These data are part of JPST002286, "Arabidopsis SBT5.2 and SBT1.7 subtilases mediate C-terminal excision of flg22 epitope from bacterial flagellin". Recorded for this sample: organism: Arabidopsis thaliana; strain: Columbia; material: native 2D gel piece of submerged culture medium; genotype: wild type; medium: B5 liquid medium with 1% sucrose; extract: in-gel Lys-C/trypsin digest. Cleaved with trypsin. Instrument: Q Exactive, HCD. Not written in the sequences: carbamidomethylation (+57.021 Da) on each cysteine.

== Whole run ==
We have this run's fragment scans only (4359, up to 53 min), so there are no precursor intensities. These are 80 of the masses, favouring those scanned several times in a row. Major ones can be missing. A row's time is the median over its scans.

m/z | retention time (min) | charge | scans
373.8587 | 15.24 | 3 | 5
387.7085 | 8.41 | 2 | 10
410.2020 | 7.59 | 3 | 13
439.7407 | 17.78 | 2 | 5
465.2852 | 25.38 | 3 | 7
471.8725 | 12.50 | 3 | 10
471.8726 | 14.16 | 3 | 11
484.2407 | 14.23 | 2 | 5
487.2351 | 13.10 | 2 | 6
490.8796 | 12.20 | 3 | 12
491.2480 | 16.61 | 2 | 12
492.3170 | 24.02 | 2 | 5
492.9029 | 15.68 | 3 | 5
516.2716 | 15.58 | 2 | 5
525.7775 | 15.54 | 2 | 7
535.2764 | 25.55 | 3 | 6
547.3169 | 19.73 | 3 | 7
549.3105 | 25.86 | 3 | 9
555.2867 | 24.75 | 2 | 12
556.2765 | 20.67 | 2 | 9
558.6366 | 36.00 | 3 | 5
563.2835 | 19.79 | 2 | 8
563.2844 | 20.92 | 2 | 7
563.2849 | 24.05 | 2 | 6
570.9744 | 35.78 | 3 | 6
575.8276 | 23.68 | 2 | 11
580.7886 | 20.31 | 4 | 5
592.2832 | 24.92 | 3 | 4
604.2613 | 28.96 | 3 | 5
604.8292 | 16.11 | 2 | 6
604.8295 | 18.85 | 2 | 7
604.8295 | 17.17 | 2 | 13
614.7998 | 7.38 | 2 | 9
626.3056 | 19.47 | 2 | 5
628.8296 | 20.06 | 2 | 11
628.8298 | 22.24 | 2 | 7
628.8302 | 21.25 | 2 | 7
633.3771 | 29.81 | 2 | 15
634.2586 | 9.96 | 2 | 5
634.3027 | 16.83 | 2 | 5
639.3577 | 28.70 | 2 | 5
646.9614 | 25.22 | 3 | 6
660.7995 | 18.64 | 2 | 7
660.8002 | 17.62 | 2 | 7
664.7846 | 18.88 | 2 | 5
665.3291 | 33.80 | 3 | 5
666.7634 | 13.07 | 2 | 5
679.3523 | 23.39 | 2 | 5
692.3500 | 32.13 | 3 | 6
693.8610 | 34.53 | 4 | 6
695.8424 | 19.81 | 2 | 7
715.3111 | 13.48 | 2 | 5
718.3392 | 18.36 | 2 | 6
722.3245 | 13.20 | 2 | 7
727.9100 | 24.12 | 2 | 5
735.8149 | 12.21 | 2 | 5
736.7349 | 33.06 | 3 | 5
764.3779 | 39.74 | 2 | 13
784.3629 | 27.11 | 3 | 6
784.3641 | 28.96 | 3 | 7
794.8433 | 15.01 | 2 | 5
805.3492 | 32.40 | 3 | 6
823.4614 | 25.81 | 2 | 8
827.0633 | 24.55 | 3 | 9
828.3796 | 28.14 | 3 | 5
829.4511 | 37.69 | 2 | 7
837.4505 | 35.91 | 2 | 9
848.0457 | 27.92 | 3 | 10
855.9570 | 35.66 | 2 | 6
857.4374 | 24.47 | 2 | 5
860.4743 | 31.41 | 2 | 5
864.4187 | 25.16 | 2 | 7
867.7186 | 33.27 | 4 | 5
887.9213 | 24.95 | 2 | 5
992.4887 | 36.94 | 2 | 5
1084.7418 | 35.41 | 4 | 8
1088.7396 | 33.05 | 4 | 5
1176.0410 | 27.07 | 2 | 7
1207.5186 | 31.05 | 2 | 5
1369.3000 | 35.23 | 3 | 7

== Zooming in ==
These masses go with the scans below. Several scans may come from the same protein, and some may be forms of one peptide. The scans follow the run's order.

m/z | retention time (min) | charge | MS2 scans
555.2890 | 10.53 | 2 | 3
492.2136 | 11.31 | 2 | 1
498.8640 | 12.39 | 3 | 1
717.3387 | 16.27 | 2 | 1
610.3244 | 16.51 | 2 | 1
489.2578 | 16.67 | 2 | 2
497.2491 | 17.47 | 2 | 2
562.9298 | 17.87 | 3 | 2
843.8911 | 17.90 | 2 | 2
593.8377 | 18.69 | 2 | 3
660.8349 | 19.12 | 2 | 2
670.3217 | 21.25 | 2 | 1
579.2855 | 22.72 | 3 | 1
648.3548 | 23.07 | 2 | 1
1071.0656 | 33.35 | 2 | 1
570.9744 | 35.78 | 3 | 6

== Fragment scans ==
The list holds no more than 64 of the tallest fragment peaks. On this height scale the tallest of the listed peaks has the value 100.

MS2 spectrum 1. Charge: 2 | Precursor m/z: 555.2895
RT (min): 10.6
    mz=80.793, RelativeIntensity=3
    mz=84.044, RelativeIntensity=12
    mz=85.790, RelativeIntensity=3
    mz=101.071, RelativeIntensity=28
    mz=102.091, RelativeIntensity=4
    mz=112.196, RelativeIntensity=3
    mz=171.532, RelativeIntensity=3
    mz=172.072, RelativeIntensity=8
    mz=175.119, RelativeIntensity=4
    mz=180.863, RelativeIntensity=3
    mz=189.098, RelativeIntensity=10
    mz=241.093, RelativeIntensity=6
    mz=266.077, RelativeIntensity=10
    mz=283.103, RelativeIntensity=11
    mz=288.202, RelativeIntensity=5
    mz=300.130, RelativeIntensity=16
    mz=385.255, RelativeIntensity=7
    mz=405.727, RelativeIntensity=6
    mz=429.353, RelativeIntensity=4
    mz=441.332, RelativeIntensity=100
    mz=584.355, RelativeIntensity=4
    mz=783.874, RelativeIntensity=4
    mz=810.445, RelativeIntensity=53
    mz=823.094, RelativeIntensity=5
Fragment ions: [(84.044, "imm. E-H2O"), (101.071, "imm. Q"), (172.072, "b2"), (175.119, "y1"), (283.103, "b3-NH3"), (288.202, "y2"), (300.130, "b3"), (385.255, "y3"), (405.727, "y7^2"), (584.355, "y5"), (810.445, "y7")]
Shortlist: {"NGQPEQAPLR": "99%"}

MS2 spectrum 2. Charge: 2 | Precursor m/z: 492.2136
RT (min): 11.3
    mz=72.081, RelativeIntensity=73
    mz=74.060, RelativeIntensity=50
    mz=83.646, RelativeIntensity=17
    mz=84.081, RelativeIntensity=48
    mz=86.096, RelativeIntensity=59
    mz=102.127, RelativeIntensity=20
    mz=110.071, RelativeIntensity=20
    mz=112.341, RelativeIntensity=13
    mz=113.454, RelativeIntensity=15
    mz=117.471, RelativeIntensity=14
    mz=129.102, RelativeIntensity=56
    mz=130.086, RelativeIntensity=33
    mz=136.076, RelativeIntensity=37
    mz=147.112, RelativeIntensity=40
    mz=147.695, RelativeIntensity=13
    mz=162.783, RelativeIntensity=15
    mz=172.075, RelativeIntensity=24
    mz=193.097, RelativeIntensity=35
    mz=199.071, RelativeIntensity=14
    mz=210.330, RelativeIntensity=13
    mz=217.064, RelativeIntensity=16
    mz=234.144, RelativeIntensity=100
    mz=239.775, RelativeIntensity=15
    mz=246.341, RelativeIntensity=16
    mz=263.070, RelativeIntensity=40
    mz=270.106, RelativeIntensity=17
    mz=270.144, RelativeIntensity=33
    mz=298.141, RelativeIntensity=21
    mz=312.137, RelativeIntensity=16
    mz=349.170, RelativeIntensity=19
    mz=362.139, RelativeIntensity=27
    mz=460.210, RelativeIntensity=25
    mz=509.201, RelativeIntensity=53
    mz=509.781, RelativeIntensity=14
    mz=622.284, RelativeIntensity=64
Fragment ions: [(72.081, "imm. V"), (84.081, "imm. K-NH3"), (86.096, "imm. L/I"), (129.102, "y1-H2O"), (130.086, "y1-NH3"), (147.112, "y1"), (199.071, "b2-CH4SO"), (234.144, "y2"), (263.070, "b2"), (298.141, "b3-CH4SO"), (349.170, "y3"), (362.139, "b3"), (460.210, "precursor-CH4SO^2"), (509.201, "y4"), (622.284, "y5")]
Shortlist: {"M[Oxidation]DVLCDSK": "99%"}

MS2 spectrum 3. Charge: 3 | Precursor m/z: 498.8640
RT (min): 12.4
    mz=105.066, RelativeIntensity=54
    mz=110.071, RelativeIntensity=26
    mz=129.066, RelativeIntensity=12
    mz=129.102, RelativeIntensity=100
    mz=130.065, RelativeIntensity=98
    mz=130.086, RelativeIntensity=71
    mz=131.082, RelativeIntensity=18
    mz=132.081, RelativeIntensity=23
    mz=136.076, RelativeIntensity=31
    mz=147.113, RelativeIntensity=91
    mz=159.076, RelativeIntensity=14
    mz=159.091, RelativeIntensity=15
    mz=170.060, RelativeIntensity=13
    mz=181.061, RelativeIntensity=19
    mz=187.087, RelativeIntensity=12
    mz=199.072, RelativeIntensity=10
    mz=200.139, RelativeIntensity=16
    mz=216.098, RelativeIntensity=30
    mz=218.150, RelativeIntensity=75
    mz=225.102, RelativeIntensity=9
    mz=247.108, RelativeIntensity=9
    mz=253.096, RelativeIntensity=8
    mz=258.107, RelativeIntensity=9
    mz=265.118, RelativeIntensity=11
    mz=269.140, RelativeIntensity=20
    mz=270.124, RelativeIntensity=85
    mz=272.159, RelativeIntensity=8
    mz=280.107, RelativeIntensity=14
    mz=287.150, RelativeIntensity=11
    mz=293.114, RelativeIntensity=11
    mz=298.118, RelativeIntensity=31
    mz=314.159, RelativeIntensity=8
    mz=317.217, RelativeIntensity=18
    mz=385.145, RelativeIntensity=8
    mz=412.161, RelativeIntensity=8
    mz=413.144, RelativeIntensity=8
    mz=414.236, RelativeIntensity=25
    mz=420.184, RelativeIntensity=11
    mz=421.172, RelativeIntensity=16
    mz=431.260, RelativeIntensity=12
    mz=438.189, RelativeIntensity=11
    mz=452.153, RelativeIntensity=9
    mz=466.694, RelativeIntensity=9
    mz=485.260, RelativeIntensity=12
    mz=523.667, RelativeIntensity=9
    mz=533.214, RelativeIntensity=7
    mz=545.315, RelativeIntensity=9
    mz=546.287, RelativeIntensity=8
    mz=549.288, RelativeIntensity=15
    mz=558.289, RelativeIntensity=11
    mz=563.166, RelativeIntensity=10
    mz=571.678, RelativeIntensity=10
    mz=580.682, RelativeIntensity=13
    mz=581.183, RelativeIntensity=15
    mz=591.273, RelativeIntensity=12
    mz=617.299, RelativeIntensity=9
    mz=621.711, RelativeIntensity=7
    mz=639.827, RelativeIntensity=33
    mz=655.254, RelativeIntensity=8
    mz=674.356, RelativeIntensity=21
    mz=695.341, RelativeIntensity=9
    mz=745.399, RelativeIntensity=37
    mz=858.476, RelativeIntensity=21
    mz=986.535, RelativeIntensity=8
Fragment ions: -
Shortlist: none found
A peptide near this m/z would explain some peaks: SQYEQLAEQNRK (3+), giving y1 147.113, b2 216.098, y4 545.315, y5 674.356, y6 745.399, y7 858.476, y8 986.535

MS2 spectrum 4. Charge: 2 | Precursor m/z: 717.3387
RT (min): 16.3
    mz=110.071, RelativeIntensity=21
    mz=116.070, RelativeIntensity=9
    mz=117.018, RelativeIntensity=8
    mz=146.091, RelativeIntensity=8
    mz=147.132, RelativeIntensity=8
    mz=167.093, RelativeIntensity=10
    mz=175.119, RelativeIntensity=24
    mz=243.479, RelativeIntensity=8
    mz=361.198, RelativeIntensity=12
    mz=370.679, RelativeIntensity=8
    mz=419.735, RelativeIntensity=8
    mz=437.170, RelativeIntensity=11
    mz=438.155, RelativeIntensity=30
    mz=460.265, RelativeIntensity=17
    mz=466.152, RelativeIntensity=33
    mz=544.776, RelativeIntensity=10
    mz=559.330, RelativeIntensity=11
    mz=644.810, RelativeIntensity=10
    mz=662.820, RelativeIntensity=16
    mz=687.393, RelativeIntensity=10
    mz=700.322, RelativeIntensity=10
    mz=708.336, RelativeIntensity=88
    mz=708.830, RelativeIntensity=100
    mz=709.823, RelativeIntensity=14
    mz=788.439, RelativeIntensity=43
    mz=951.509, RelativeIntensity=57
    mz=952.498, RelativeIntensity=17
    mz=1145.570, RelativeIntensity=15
Fragment ions: [(110.071, "imm. H"), (175.119, "y1"), (361.198, "y2"), (460.265, "y3"), (466.152, "b4-NH3"), (544.776, "y8^2"), (559.330, "y4"), (687.393, "y5"), (708.336, "precursor-H2O^2"), (708.830, "precursor-NH3^2"), (788.439, "y6"), (951.509, "y7"), (1145.570, "y9")]
Shortlist: {"QCGHYTQVVWR": "99%"}

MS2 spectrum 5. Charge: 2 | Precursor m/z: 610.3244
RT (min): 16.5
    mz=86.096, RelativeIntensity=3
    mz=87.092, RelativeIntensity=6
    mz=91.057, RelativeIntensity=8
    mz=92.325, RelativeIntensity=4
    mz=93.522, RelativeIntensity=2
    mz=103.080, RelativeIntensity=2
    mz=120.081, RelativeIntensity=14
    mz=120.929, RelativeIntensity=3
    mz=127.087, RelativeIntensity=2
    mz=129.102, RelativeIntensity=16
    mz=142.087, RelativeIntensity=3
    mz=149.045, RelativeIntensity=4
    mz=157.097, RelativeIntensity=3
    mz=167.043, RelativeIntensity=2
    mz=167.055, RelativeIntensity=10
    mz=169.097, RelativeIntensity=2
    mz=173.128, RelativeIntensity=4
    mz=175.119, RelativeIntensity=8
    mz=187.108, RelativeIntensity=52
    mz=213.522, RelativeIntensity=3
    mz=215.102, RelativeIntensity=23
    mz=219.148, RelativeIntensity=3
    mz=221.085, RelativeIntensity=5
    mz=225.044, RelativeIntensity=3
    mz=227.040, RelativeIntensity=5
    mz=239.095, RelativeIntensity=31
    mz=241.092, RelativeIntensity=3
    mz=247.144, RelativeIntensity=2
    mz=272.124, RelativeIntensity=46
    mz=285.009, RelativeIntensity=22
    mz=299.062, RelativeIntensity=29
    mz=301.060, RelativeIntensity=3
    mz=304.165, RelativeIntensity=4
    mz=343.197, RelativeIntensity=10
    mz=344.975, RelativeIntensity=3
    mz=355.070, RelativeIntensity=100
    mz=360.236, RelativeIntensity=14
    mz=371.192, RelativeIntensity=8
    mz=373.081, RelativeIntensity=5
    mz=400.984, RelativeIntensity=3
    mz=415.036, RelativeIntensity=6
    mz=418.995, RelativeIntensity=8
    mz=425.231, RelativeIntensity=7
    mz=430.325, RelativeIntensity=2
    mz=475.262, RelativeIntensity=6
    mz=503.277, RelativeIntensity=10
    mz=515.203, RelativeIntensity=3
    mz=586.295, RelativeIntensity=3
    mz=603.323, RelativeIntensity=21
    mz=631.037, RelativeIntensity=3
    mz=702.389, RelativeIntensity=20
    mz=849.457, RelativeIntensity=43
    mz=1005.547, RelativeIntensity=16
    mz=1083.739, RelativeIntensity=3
Fragment ions: [(120.081, "imm. F"), (129.102, "int VG-CO"), (157.097, "int VG"), (175.119, "y1"), (187.108, "a2"), (215.102, "b2"), (219.148, "int VF-CO"), (247.144, "int VF"), (272.124, "b3"), (304.165, "int GVF"), (343.197, "a4"), (360.236, "y3"), (371.192, "b4"), (425.231, "y7^2"), (475.262, "y4"), (503.277, "y9^2"), (586.295, "y5-NH3"), (603.323, "y5"), (702.389, "y6"), (849.457, "y7"), (1005.547, "y9")]
Shortlist: {"DVGVFVQDGKR": "99%"}

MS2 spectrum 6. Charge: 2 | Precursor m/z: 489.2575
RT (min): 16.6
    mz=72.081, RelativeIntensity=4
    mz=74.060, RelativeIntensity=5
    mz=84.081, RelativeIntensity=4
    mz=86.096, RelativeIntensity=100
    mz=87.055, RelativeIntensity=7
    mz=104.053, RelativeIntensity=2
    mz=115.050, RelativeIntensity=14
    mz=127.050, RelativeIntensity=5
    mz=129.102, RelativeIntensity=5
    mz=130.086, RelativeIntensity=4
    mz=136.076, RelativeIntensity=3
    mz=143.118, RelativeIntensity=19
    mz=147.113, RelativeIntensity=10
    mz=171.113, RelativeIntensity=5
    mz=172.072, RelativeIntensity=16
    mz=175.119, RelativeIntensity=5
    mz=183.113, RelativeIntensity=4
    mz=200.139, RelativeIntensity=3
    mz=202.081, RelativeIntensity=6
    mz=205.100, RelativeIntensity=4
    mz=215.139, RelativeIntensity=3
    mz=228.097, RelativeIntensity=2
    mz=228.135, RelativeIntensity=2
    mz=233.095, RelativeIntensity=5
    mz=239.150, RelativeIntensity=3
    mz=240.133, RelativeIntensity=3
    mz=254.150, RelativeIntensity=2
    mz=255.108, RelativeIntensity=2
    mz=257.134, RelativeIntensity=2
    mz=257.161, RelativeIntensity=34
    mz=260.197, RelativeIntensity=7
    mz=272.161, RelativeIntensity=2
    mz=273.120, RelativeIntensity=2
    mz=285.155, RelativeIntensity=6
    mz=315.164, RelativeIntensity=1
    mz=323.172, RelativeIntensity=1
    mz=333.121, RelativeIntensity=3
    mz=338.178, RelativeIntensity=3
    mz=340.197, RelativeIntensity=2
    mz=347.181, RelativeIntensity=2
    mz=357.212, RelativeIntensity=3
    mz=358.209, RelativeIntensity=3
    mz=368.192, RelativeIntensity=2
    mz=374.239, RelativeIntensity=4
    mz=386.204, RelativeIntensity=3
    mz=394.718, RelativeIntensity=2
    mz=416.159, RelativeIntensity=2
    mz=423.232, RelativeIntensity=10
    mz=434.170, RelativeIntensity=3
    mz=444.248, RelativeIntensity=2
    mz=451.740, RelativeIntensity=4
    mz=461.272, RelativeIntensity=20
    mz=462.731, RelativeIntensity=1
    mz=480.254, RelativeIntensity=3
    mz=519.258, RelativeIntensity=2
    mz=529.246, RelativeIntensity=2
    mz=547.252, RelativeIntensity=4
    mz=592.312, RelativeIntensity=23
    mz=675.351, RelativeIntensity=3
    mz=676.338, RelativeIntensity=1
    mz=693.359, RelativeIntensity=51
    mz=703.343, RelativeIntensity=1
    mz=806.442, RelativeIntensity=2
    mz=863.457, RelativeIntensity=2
Fragment ions: [(74.060, "imm. T"), (84.081, "imm. K-NH3"), (86.096, "imm. L/I"), (87.055, "a2"), (104.053, "imm. M"), (115.050, "b2"), (129.102, "y1-H2O"), (130.086, "y1-NH3"), (143.118, "int GL-CO"), (147.113, "y1"), (171.113, "int GL"), (172.072, "b3"), (200.139, "int NL-CO"), (202.081, "int SN"), (205.100, "int TM-CO"), (215.139, "int LT"), (228.135, "int NL"), (233.095, "int TM"), (254.150, "int GLT-H2O"), (257.161, "a4"), (260.197, "y2"), (272.161, "int GLT"), (285.155, "b4"), (315.164, "int SNL"), (333.121, "int MSN"), (338.178, "y6-H2O^2"), (347.181, "y6^2"), (357.212, "y3-NH3"), (358.209, "a5"), (368.192, "b5-H2O"), (374.239, "y3"), (386.204, "b5"), (394.718, "y7-H2O^2"), (423.232, "y8-H2O^2"), (434.170, "int TMSN"), (444.248, "y4-NH3"), (451.740, "y9-H2O^2"), (461.272, "y4"), (480.254, "precursor-H2O^2"), (592.312, "y5"), (675.351, "y6-H2O"), (676.338, "y6-NH3"), (693.359, "y6"), (806.442, "y7"), (863.457, "y8")]
Shortlist: {"GGGLTMSNLK": "99%"}

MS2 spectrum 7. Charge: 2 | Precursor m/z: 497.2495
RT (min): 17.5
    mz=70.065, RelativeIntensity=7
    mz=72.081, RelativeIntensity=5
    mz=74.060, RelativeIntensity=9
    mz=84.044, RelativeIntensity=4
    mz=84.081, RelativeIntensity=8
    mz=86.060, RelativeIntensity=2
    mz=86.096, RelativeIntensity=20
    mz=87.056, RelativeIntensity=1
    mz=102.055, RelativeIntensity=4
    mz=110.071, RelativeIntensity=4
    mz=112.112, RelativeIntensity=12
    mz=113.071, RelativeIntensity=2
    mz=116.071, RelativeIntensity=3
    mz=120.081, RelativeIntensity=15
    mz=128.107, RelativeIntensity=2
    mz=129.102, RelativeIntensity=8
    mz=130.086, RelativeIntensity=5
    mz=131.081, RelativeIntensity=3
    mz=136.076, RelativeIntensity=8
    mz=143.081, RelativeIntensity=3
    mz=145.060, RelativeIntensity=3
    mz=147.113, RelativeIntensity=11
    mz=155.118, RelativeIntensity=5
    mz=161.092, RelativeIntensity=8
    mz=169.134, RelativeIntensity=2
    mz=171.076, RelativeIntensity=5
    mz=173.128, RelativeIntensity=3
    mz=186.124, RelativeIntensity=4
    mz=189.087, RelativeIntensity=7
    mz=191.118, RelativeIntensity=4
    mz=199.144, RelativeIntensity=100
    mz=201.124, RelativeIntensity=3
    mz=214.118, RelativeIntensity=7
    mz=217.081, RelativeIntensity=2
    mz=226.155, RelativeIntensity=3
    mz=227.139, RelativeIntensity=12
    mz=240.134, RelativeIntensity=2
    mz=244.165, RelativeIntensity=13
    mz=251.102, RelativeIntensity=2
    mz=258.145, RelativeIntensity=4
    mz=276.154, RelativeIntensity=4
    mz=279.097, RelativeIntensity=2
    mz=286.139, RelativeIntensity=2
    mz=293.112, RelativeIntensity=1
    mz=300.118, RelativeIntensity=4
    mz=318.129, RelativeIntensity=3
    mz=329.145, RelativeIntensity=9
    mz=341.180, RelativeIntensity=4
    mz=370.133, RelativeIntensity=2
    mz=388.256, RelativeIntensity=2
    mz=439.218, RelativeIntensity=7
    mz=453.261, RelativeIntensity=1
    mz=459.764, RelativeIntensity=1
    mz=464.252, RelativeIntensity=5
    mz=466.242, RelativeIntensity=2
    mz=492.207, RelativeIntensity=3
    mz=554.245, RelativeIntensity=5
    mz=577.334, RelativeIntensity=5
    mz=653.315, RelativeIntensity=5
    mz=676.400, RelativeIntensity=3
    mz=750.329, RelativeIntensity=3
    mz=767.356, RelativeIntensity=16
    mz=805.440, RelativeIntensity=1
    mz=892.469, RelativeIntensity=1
Fragment ions: -
Shortlist: no reliable match
A peptide near this m/z would explain some peaks: TSEVIGYPK (2+), giving y1 147.113, b2 189.087, y2 244.165, b3 318.129, y4 464.252, y5 577.334, y6 676.400, y7 805.440

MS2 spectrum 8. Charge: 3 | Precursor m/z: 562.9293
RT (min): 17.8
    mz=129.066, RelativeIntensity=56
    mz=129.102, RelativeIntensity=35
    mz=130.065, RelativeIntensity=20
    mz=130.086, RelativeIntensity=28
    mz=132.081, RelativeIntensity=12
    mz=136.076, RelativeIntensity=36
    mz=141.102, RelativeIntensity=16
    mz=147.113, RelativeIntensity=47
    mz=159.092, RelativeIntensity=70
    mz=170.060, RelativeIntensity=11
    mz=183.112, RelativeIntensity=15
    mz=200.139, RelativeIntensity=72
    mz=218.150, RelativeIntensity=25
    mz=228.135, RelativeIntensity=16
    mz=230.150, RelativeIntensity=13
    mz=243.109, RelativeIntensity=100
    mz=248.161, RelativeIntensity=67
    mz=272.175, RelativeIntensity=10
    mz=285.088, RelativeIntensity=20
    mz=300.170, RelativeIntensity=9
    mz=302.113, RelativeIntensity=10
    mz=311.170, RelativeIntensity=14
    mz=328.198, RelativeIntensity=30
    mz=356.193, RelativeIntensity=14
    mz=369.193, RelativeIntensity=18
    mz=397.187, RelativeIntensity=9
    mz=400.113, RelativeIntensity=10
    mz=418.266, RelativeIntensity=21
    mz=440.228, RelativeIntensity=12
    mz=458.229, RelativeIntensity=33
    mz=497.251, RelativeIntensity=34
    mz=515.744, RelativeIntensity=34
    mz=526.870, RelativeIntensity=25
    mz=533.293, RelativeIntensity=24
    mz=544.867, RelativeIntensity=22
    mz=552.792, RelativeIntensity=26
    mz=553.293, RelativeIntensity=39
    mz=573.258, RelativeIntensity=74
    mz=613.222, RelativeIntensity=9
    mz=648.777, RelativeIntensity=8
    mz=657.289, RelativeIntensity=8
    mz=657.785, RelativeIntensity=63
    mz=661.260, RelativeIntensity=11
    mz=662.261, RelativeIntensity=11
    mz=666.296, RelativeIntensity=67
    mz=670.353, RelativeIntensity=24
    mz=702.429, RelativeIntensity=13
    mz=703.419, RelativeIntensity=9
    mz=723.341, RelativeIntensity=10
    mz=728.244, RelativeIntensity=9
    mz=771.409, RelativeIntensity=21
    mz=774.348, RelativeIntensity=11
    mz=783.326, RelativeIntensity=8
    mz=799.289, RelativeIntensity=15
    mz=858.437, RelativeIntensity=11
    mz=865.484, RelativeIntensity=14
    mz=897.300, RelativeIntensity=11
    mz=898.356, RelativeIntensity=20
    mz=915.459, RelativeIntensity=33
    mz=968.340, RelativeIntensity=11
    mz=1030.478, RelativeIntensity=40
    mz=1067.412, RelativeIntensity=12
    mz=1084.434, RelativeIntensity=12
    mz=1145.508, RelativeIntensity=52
Fragment ions: [(129.066, "b2"), (129.102, "y1-H2O"), (130.086, "y1-NH3"), (147.113, "y1"), (159.092, "imm. W"), (200.139, "int NL-CO"), (228.135, "int NL"), (230.150, "y2-H2O"), (243.109, "b3"), (248.161, "y2"), (272.175, "int LW-CO"), (300.170, "int LW"), (302.113, "int WD"), (328.198, "a4"), (356.193, "b4"), (418.266, "y4"), (458.229, "y9^2"), (515.744, "y10^2"), (533.293, "y5"), (573.258, "y11^2"), (657.785, "y12-NH3^2"), (662.261, "b13-NH3^2"), (666.296, "y12^2"), (670.353, "y6"), (858.437, "y8"), (915.459, "y9"), (1030.478, "y10"), (1145.508, "y11")]
Shortlist: {"GANLWDDGSTHDAVTK": "99%"}

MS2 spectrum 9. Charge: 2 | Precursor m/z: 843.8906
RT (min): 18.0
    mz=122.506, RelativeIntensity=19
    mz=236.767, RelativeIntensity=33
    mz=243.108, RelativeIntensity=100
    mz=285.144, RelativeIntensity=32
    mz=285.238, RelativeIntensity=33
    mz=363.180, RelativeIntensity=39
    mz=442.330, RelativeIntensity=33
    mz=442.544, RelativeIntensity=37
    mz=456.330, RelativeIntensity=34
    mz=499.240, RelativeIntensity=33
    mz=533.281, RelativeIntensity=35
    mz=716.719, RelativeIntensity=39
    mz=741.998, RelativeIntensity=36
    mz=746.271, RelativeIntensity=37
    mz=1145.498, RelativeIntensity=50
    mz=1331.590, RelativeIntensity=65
Fragment ions: [(243.108, "b3"), (1145.498, "y11"), (1331.590, "y12")]
Shortlist: {"GANLWDDGSTHDAVTK": "60%", "anything else": "40%"}

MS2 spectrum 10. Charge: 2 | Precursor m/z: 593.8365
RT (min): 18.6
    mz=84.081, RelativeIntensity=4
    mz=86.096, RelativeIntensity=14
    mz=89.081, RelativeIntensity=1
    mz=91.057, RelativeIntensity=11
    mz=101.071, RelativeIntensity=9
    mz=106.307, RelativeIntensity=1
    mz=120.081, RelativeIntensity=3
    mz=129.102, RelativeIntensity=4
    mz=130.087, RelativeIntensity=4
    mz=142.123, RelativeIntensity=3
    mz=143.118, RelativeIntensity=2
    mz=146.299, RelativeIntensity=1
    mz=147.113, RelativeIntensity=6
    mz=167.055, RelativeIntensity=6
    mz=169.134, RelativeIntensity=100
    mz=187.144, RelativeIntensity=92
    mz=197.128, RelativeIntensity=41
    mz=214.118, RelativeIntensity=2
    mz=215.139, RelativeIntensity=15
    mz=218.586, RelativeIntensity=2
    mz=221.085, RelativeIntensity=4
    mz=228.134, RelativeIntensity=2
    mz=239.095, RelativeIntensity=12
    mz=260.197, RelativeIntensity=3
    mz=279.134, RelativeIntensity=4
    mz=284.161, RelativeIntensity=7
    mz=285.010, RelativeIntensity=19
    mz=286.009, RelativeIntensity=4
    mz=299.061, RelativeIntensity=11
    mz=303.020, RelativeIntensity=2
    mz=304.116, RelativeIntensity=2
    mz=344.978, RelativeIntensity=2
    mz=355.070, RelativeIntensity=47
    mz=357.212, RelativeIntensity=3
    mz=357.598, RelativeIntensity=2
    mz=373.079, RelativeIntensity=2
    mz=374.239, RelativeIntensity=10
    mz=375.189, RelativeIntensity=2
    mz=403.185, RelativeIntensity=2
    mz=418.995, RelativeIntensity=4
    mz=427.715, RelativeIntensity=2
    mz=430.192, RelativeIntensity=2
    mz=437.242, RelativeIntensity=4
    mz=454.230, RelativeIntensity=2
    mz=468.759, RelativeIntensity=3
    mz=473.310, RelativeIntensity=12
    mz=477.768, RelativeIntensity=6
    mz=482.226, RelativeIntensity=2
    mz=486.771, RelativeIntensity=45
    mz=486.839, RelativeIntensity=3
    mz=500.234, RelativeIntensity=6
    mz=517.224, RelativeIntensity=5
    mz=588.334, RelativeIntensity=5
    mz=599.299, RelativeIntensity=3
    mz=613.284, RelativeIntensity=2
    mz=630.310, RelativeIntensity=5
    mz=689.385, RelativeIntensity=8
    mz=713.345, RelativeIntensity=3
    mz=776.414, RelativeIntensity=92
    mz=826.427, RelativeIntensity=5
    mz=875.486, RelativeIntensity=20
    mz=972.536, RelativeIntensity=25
Fragment ions: [(84.081, "imm. K-NH3"), (86.096, "imm. L/I"), (129.102, "y1-H2O"), (130.087, "y1-NH3"), (147.113, "y1"), (187.144, "a2"), (197.128, "b2-H2O"), (214.118, "int VN"), (215.139, "b2"), (228.134, "int NI"), (260.197, "y2"), (284.161, "int PVS"), (304.116, "int STD"), (357.212, "y3-NH3"), (374.239, "y3"), (403.185, "int VSTD"), (430.192, "int TDVN"), (473.310, "y4"), (477.768, "y9-H2O^2"), (486.771, "y9^2"), (500.234, "int PVSTD"), (588.334, "y5"), (599.299, "int PVSTDV"), (689.385, "y6"), (776.414, "y7"), (875.486, "y8"), (972.536, "y9")]
Shortlist: {"TIPVSTDVNIK": "99%"}

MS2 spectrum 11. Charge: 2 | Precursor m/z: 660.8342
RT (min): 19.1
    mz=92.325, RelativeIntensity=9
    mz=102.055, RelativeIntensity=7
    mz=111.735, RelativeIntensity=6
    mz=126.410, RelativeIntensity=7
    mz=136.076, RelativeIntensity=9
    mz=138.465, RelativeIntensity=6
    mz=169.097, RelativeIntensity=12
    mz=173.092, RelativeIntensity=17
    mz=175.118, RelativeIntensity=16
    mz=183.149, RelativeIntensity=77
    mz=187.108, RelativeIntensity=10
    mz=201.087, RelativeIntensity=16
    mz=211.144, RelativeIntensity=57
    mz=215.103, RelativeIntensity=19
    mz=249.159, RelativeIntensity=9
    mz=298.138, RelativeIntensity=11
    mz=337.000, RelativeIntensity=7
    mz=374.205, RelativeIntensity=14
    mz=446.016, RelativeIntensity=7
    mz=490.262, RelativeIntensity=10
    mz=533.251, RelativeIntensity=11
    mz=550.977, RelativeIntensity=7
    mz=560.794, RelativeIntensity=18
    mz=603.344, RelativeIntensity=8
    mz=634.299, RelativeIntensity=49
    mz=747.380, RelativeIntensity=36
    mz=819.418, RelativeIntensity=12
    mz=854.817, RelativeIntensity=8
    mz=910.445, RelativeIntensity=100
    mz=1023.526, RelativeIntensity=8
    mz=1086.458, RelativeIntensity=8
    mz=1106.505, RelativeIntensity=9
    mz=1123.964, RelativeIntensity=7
Fragment ions: [(102.055, "imm. E"), (136.076, "imm. Y"), (173.092, "a2"), (175.118, "y1"), (183.149, "int PI-CO"), (201.087, "b2"), (211.144, "int PI"), (298.138, "b3"), (374.205, "int PIY"), (533.251, "y4"), (560.794, "y9^2"), (634.299, "y5"), (747.380, "y6"), (910.445, "y7"), (1023.526, "y8")]
Shortlist: {"AEPIYITTCPR": "99%"}

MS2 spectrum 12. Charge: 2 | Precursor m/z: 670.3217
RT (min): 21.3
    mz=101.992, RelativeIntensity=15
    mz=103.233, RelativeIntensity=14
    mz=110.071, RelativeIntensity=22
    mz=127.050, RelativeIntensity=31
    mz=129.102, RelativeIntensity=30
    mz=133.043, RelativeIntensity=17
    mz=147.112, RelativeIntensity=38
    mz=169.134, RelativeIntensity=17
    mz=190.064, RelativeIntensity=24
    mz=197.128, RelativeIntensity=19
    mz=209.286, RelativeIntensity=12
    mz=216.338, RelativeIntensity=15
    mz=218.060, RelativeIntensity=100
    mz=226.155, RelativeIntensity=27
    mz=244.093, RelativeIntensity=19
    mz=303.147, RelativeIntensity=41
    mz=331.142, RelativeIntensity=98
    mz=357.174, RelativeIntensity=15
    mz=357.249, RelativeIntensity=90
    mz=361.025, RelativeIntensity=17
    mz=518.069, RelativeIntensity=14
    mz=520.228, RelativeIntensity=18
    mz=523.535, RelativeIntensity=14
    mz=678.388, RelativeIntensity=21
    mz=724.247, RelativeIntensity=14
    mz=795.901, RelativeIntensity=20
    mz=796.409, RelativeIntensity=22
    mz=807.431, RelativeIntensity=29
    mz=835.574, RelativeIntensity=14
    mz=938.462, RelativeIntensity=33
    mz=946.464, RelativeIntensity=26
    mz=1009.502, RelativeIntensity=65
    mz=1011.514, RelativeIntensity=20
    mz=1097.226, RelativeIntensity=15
Fragment ions: [(129.102, "y1-H2O"), (133.043, "a1"), (147.112, "y1"), (190.064, "a2"), (218.060, "b2"), (303.147, "a3"), (331.142, "b3"), (357.249, "y3"), (678.388, "y6"), (807.431, "y7"), (938.462, "y8"), (1009.502, "y9")]
Shortlist: {"CGIAMEASYPIK": "95%"}

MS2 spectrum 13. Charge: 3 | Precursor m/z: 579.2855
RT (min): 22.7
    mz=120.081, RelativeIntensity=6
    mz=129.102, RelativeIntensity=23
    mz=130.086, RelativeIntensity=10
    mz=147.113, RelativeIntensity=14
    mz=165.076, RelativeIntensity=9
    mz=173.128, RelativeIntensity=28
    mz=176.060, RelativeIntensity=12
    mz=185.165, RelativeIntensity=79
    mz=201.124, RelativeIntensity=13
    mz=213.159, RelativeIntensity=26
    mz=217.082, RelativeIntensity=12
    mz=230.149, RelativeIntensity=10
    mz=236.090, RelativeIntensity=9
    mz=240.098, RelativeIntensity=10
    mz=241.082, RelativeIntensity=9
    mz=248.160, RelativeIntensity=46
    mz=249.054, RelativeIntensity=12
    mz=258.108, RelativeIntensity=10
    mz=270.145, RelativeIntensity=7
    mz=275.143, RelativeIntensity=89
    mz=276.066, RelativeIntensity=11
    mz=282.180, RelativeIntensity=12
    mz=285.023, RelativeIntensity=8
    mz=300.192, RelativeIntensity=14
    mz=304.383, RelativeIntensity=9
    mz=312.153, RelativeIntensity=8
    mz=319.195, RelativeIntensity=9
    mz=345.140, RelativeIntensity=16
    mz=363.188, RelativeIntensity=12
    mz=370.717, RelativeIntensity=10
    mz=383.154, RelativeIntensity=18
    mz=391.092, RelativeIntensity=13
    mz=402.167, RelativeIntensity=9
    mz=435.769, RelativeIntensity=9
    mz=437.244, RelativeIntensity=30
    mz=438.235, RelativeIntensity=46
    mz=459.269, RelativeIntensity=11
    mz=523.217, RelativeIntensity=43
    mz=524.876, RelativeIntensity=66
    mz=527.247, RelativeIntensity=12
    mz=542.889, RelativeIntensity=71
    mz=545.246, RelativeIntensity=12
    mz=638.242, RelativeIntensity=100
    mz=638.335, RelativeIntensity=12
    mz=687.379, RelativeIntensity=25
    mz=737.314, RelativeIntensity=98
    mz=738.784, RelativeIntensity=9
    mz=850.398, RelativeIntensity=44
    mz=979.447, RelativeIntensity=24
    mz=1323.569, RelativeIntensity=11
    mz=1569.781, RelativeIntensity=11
Fragment ions: [(129.102, "y1-H2O"), (130.086, "y1-NH3"), (147.113, "y1"), (173.128, "int SL-CO"), (185.165, "a2"), (201.124, "int SL"), (213.159, "b2"), (217.082, "int SE"), (230.149, "y2-H2O"), (240.098, "int EQ-H2O"), (248.160, "y2"), (258.108, "int EQ"), (276.066, "int DC"), (282.180, "b3-H2O"), (300.192, "b3"), (345.140, "int SEQ"), (363.188, "y3"), (391.092, "int DCD"), (523.217, "y4"), (545.246, "y9-H2O^2"), (638.242, "y5"), (737.314, "y6"), (850.398, "y7"), (979.447, "y8"), (1323.569, "y11")]
Shortlist: {"LVSLSEQELVDCDTK": "99%"}

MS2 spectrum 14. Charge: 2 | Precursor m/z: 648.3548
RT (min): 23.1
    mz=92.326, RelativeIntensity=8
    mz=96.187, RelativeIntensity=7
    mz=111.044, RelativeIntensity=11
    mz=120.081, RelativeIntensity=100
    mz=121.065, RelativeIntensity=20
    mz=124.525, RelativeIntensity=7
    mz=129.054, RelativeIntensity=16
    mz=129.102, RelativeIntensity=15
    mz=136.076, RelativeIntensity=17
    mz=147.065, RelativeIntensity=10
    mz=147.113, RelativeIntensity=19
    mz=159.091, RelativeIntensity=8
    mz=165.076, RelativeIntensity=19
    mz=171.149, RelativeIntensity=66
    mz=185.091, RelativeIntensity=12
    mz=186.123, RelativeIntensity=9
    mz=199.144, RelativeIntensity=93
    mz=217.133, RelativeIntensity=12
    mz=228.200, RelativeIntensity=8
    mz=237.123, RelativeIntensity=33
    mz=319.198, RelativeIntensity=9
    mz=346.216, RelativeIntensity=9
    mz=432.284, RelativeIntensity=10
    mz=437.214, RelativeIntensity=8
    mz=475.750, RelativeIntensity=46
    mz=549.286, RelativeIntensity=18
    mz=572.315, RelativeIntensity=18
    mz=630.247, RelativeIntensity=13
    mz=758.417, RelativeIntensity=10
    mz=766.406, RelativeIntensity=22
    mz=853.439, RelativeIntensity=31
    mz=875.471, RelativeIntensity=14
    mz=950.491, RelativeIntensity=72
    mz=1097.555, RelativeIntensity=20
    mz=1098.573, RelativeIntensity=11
Fragment ions: [(120.081, "imm. F"), (129.102, "y1-H2O"), (136.076, "imm. Y"), (147.113, "y1"), (171.149, "a2"), (185.091, "int PS"), (199.144, "b2"), (319.198, "y3"), (346.216, "b3"), (432.284, "y4"), (475.750, "y9^2"), (549.286, "y10^2"), (766.406, "y7"), (853.439, "y8"), (950.491, "y9"), (1097.555, "y10")]
Shortlist: {"VVFPSGNYLTAK": "99%"}

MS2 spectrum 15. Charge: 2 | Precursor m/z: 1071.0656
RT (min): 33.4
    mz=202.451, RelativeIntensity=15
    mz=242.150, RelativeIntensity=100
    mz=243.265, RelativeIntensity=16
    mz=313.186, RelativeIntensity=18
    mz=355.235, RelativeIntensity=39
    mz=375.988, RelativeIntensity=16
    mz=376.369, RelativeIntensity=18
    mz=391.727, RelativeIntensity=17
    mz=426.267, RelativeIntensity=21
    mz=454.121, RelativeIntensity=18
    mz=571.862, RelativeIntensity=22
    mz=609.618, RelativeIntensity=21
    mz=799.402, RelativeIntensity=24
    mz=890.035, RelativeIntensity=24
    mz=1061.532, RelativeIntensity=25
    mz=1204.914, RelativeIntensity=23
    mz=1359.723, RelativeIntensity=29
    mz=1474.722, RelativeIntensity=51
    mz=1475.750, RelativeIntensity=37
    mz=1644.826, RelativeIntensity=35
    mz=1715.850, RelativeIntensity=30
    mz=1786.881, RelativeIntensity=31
Fragment ions: [(242.150, "b2"), (313.186, "int QLA"), (355.235, "b3"), (426.267, "b4"), (799.402, "y6"), (1061.532, "y8"), (1474.722, "y12"), (1644.826, "y14"), (1715.850, "y15"), (1786.881, "y16")]
Shortlist: {"IQLAAGIDGIQYVQFDYVK": "90%"}

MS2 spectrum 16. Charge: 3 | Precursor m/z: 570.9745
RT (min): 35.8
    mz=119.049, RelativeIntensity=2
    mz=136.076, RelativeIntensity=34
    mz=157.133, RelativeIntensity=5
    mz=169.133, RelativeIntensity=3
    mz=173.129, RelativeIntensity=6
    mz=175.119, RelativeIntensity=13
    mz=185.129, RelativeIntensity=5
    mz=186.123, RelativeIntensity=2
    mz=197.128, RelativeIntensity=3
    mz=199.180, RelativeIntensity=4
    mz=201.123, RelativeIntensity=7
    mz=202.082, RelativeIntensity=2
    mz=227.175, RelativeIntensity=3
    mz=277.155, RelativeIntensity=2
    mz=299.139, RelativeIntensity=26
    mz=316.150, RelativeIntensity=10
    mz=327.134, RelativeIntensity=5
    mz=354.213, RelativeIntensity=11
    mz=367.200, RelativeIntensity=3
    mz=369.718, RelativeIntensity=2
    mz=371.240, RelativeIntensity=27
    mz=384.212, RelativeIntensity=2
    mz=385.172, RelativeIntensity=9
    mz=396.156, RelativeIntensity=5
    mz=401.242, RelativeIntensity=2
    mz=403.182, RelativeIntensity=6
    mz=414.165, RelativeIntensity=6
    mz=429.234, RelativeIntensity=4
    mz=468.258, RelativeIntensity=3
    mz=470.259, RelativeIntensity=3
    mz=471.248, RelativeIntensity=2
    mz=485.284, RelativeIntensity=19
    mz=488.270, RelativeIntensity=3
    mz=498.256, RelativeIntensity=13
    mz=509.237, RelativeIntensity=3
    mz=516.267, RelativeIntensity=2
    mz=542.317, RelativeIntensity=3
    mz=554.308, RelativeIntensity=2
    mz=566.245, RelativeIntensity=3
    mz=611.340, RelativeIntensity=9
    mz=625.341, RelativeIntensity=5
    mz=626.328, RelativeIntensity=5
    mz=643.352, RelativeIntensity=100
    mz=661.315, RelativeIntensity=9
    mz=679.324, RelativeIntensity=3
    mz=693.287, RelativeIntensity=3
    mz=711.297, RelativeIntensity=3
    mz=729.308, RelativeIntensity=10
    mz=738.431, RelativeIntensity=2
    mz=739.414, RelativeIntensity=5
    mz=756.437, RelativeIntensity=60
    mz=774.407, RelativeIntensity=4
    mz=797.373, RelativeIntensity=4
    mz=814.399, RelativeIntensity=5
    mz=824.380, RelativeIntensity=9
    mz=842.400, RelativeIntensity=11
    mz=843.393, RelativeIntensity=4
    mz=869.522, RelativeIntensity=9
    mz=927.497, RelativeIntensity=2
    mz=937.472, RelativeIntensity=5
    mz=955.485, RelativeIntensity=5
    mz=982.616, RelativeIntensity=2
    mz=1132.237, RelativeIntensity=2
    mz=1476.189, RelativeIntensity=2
Fragment ions: [(136.076, "imm. Y"), (157.133, "int LA-CO"), (169.133, "int PV-CO"), (173.129, "int SL-CO"), (175.119, "y1"), (185.129, "int LA"), (186.123, "y3^2"), (197.128, "int PV"), (199.180, "int LL-CO"), (201.123, "int SL"), (202.082, "int SN"), (227.175, "int LL"), (299.139, "a2"), (316.150, "int LSD"), (327.134, "b2"), (354.213, "y3-NH3"), (369.718, "y7-H2O^2"), (371.240, "y3"), (396.156, "b3-H2O"), (403.182, "int SLSD"), (414.165, "b3"), (429.234, "int LSDL"), (468.258, "y4-NH3"), (485.284, "y4"), (509.237, "b4-H2O"), (554.308, "y5-H2O"), (625.341, "y6-H2O"), (626.328, "y6-NH3"), (643.352, "y6"), (711.297, "b6-H2O"), (729.308, "b6"), (738.431, "y7-H2O"), (739.414, "y7-NH3"), (756.437, "y7"), (814.399, "a7"), (824.380, "b7-H2O"), (842.400, "b7"), (869.522, "y8"), (937.472, "b8-H2O"), (955.485, "b8"), (982.616, "y9")]
Shortlist: {"YYSLSDLLLASNPVR": "99%"}

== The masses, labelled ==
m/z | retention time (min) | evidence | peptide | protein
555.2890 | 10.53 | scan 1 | NGQPEQAPLR | PBP1
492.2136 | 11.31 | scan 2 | M[Oxidation]DVLCDSK | ASD1
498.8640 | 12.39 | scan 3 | unlabelled | -
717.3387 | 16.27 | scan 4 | QCGHYTQVVWR | ATCAPE3
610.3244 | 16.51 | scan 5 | DVGVFVQDGKR | KTI5
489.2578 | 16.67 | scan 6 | GGGLTMSNLK | KTI5
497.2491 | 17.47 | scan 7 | unlabelled | -
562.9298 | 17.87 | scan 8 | GANLWDDGSTHDAVTK | PBP1
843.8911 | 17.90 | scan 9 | GANLWDDGSTHDAVTK (uncertain) | PBP1, if the peptide is right
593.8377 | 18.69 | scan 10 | TIPVSTDVNIK | KTI5
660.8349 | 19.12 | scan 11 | AEPIYITTCPR | F15B8.20
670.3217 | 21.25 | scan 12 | CGIAMEASYPIK | CEP2 (or a close relative)
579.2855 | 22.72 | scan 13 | LVSLSEQELVDCDTK | CEP2
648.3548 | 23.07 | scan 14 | VVFPSGNYLTAK | F15B8.20
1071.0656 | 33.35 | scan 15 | IQLAAGIDGIQYVQFDYVK | PBP1
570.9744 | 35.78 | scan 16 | YYSLSDLLLASNPVR | FLA6

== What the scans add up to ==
- Scans 1, 8 and 15: 3 peptides of PYK10-binding protein 1 (PBP1, O04314, Arabidopsis thaliana). These scans cover residues 12-56 of its 298 residues. Scan 9 may belong here too.
- Scans 5, 6 and 10: 3 peptides of Kunitz trypsin inhibitor 5 (KTI5, Q9LMU2, Arabidopsis thaliana). These scans cover residues 53-62, 93-103 and 169-179 of its 196 residues.
- Scans 11 and 14: 2 peptides of Uncharacterized protein F15B8.20 (F15B8.20, Q9SVZ3, Arabidopsis thaliana). These scans cover residues 74-85 and 334-344 of its 614 residues.
- Scans 12 and 13: 2 peptides of KDEL-tailed cysteine endopeptidase CEP2 (CEP2, Q9STL4, Arabidopsis thaliana). These scans cover residues 172-186 and 333-344 of its 361 residues. 1 of the peptides could also come from a close relative.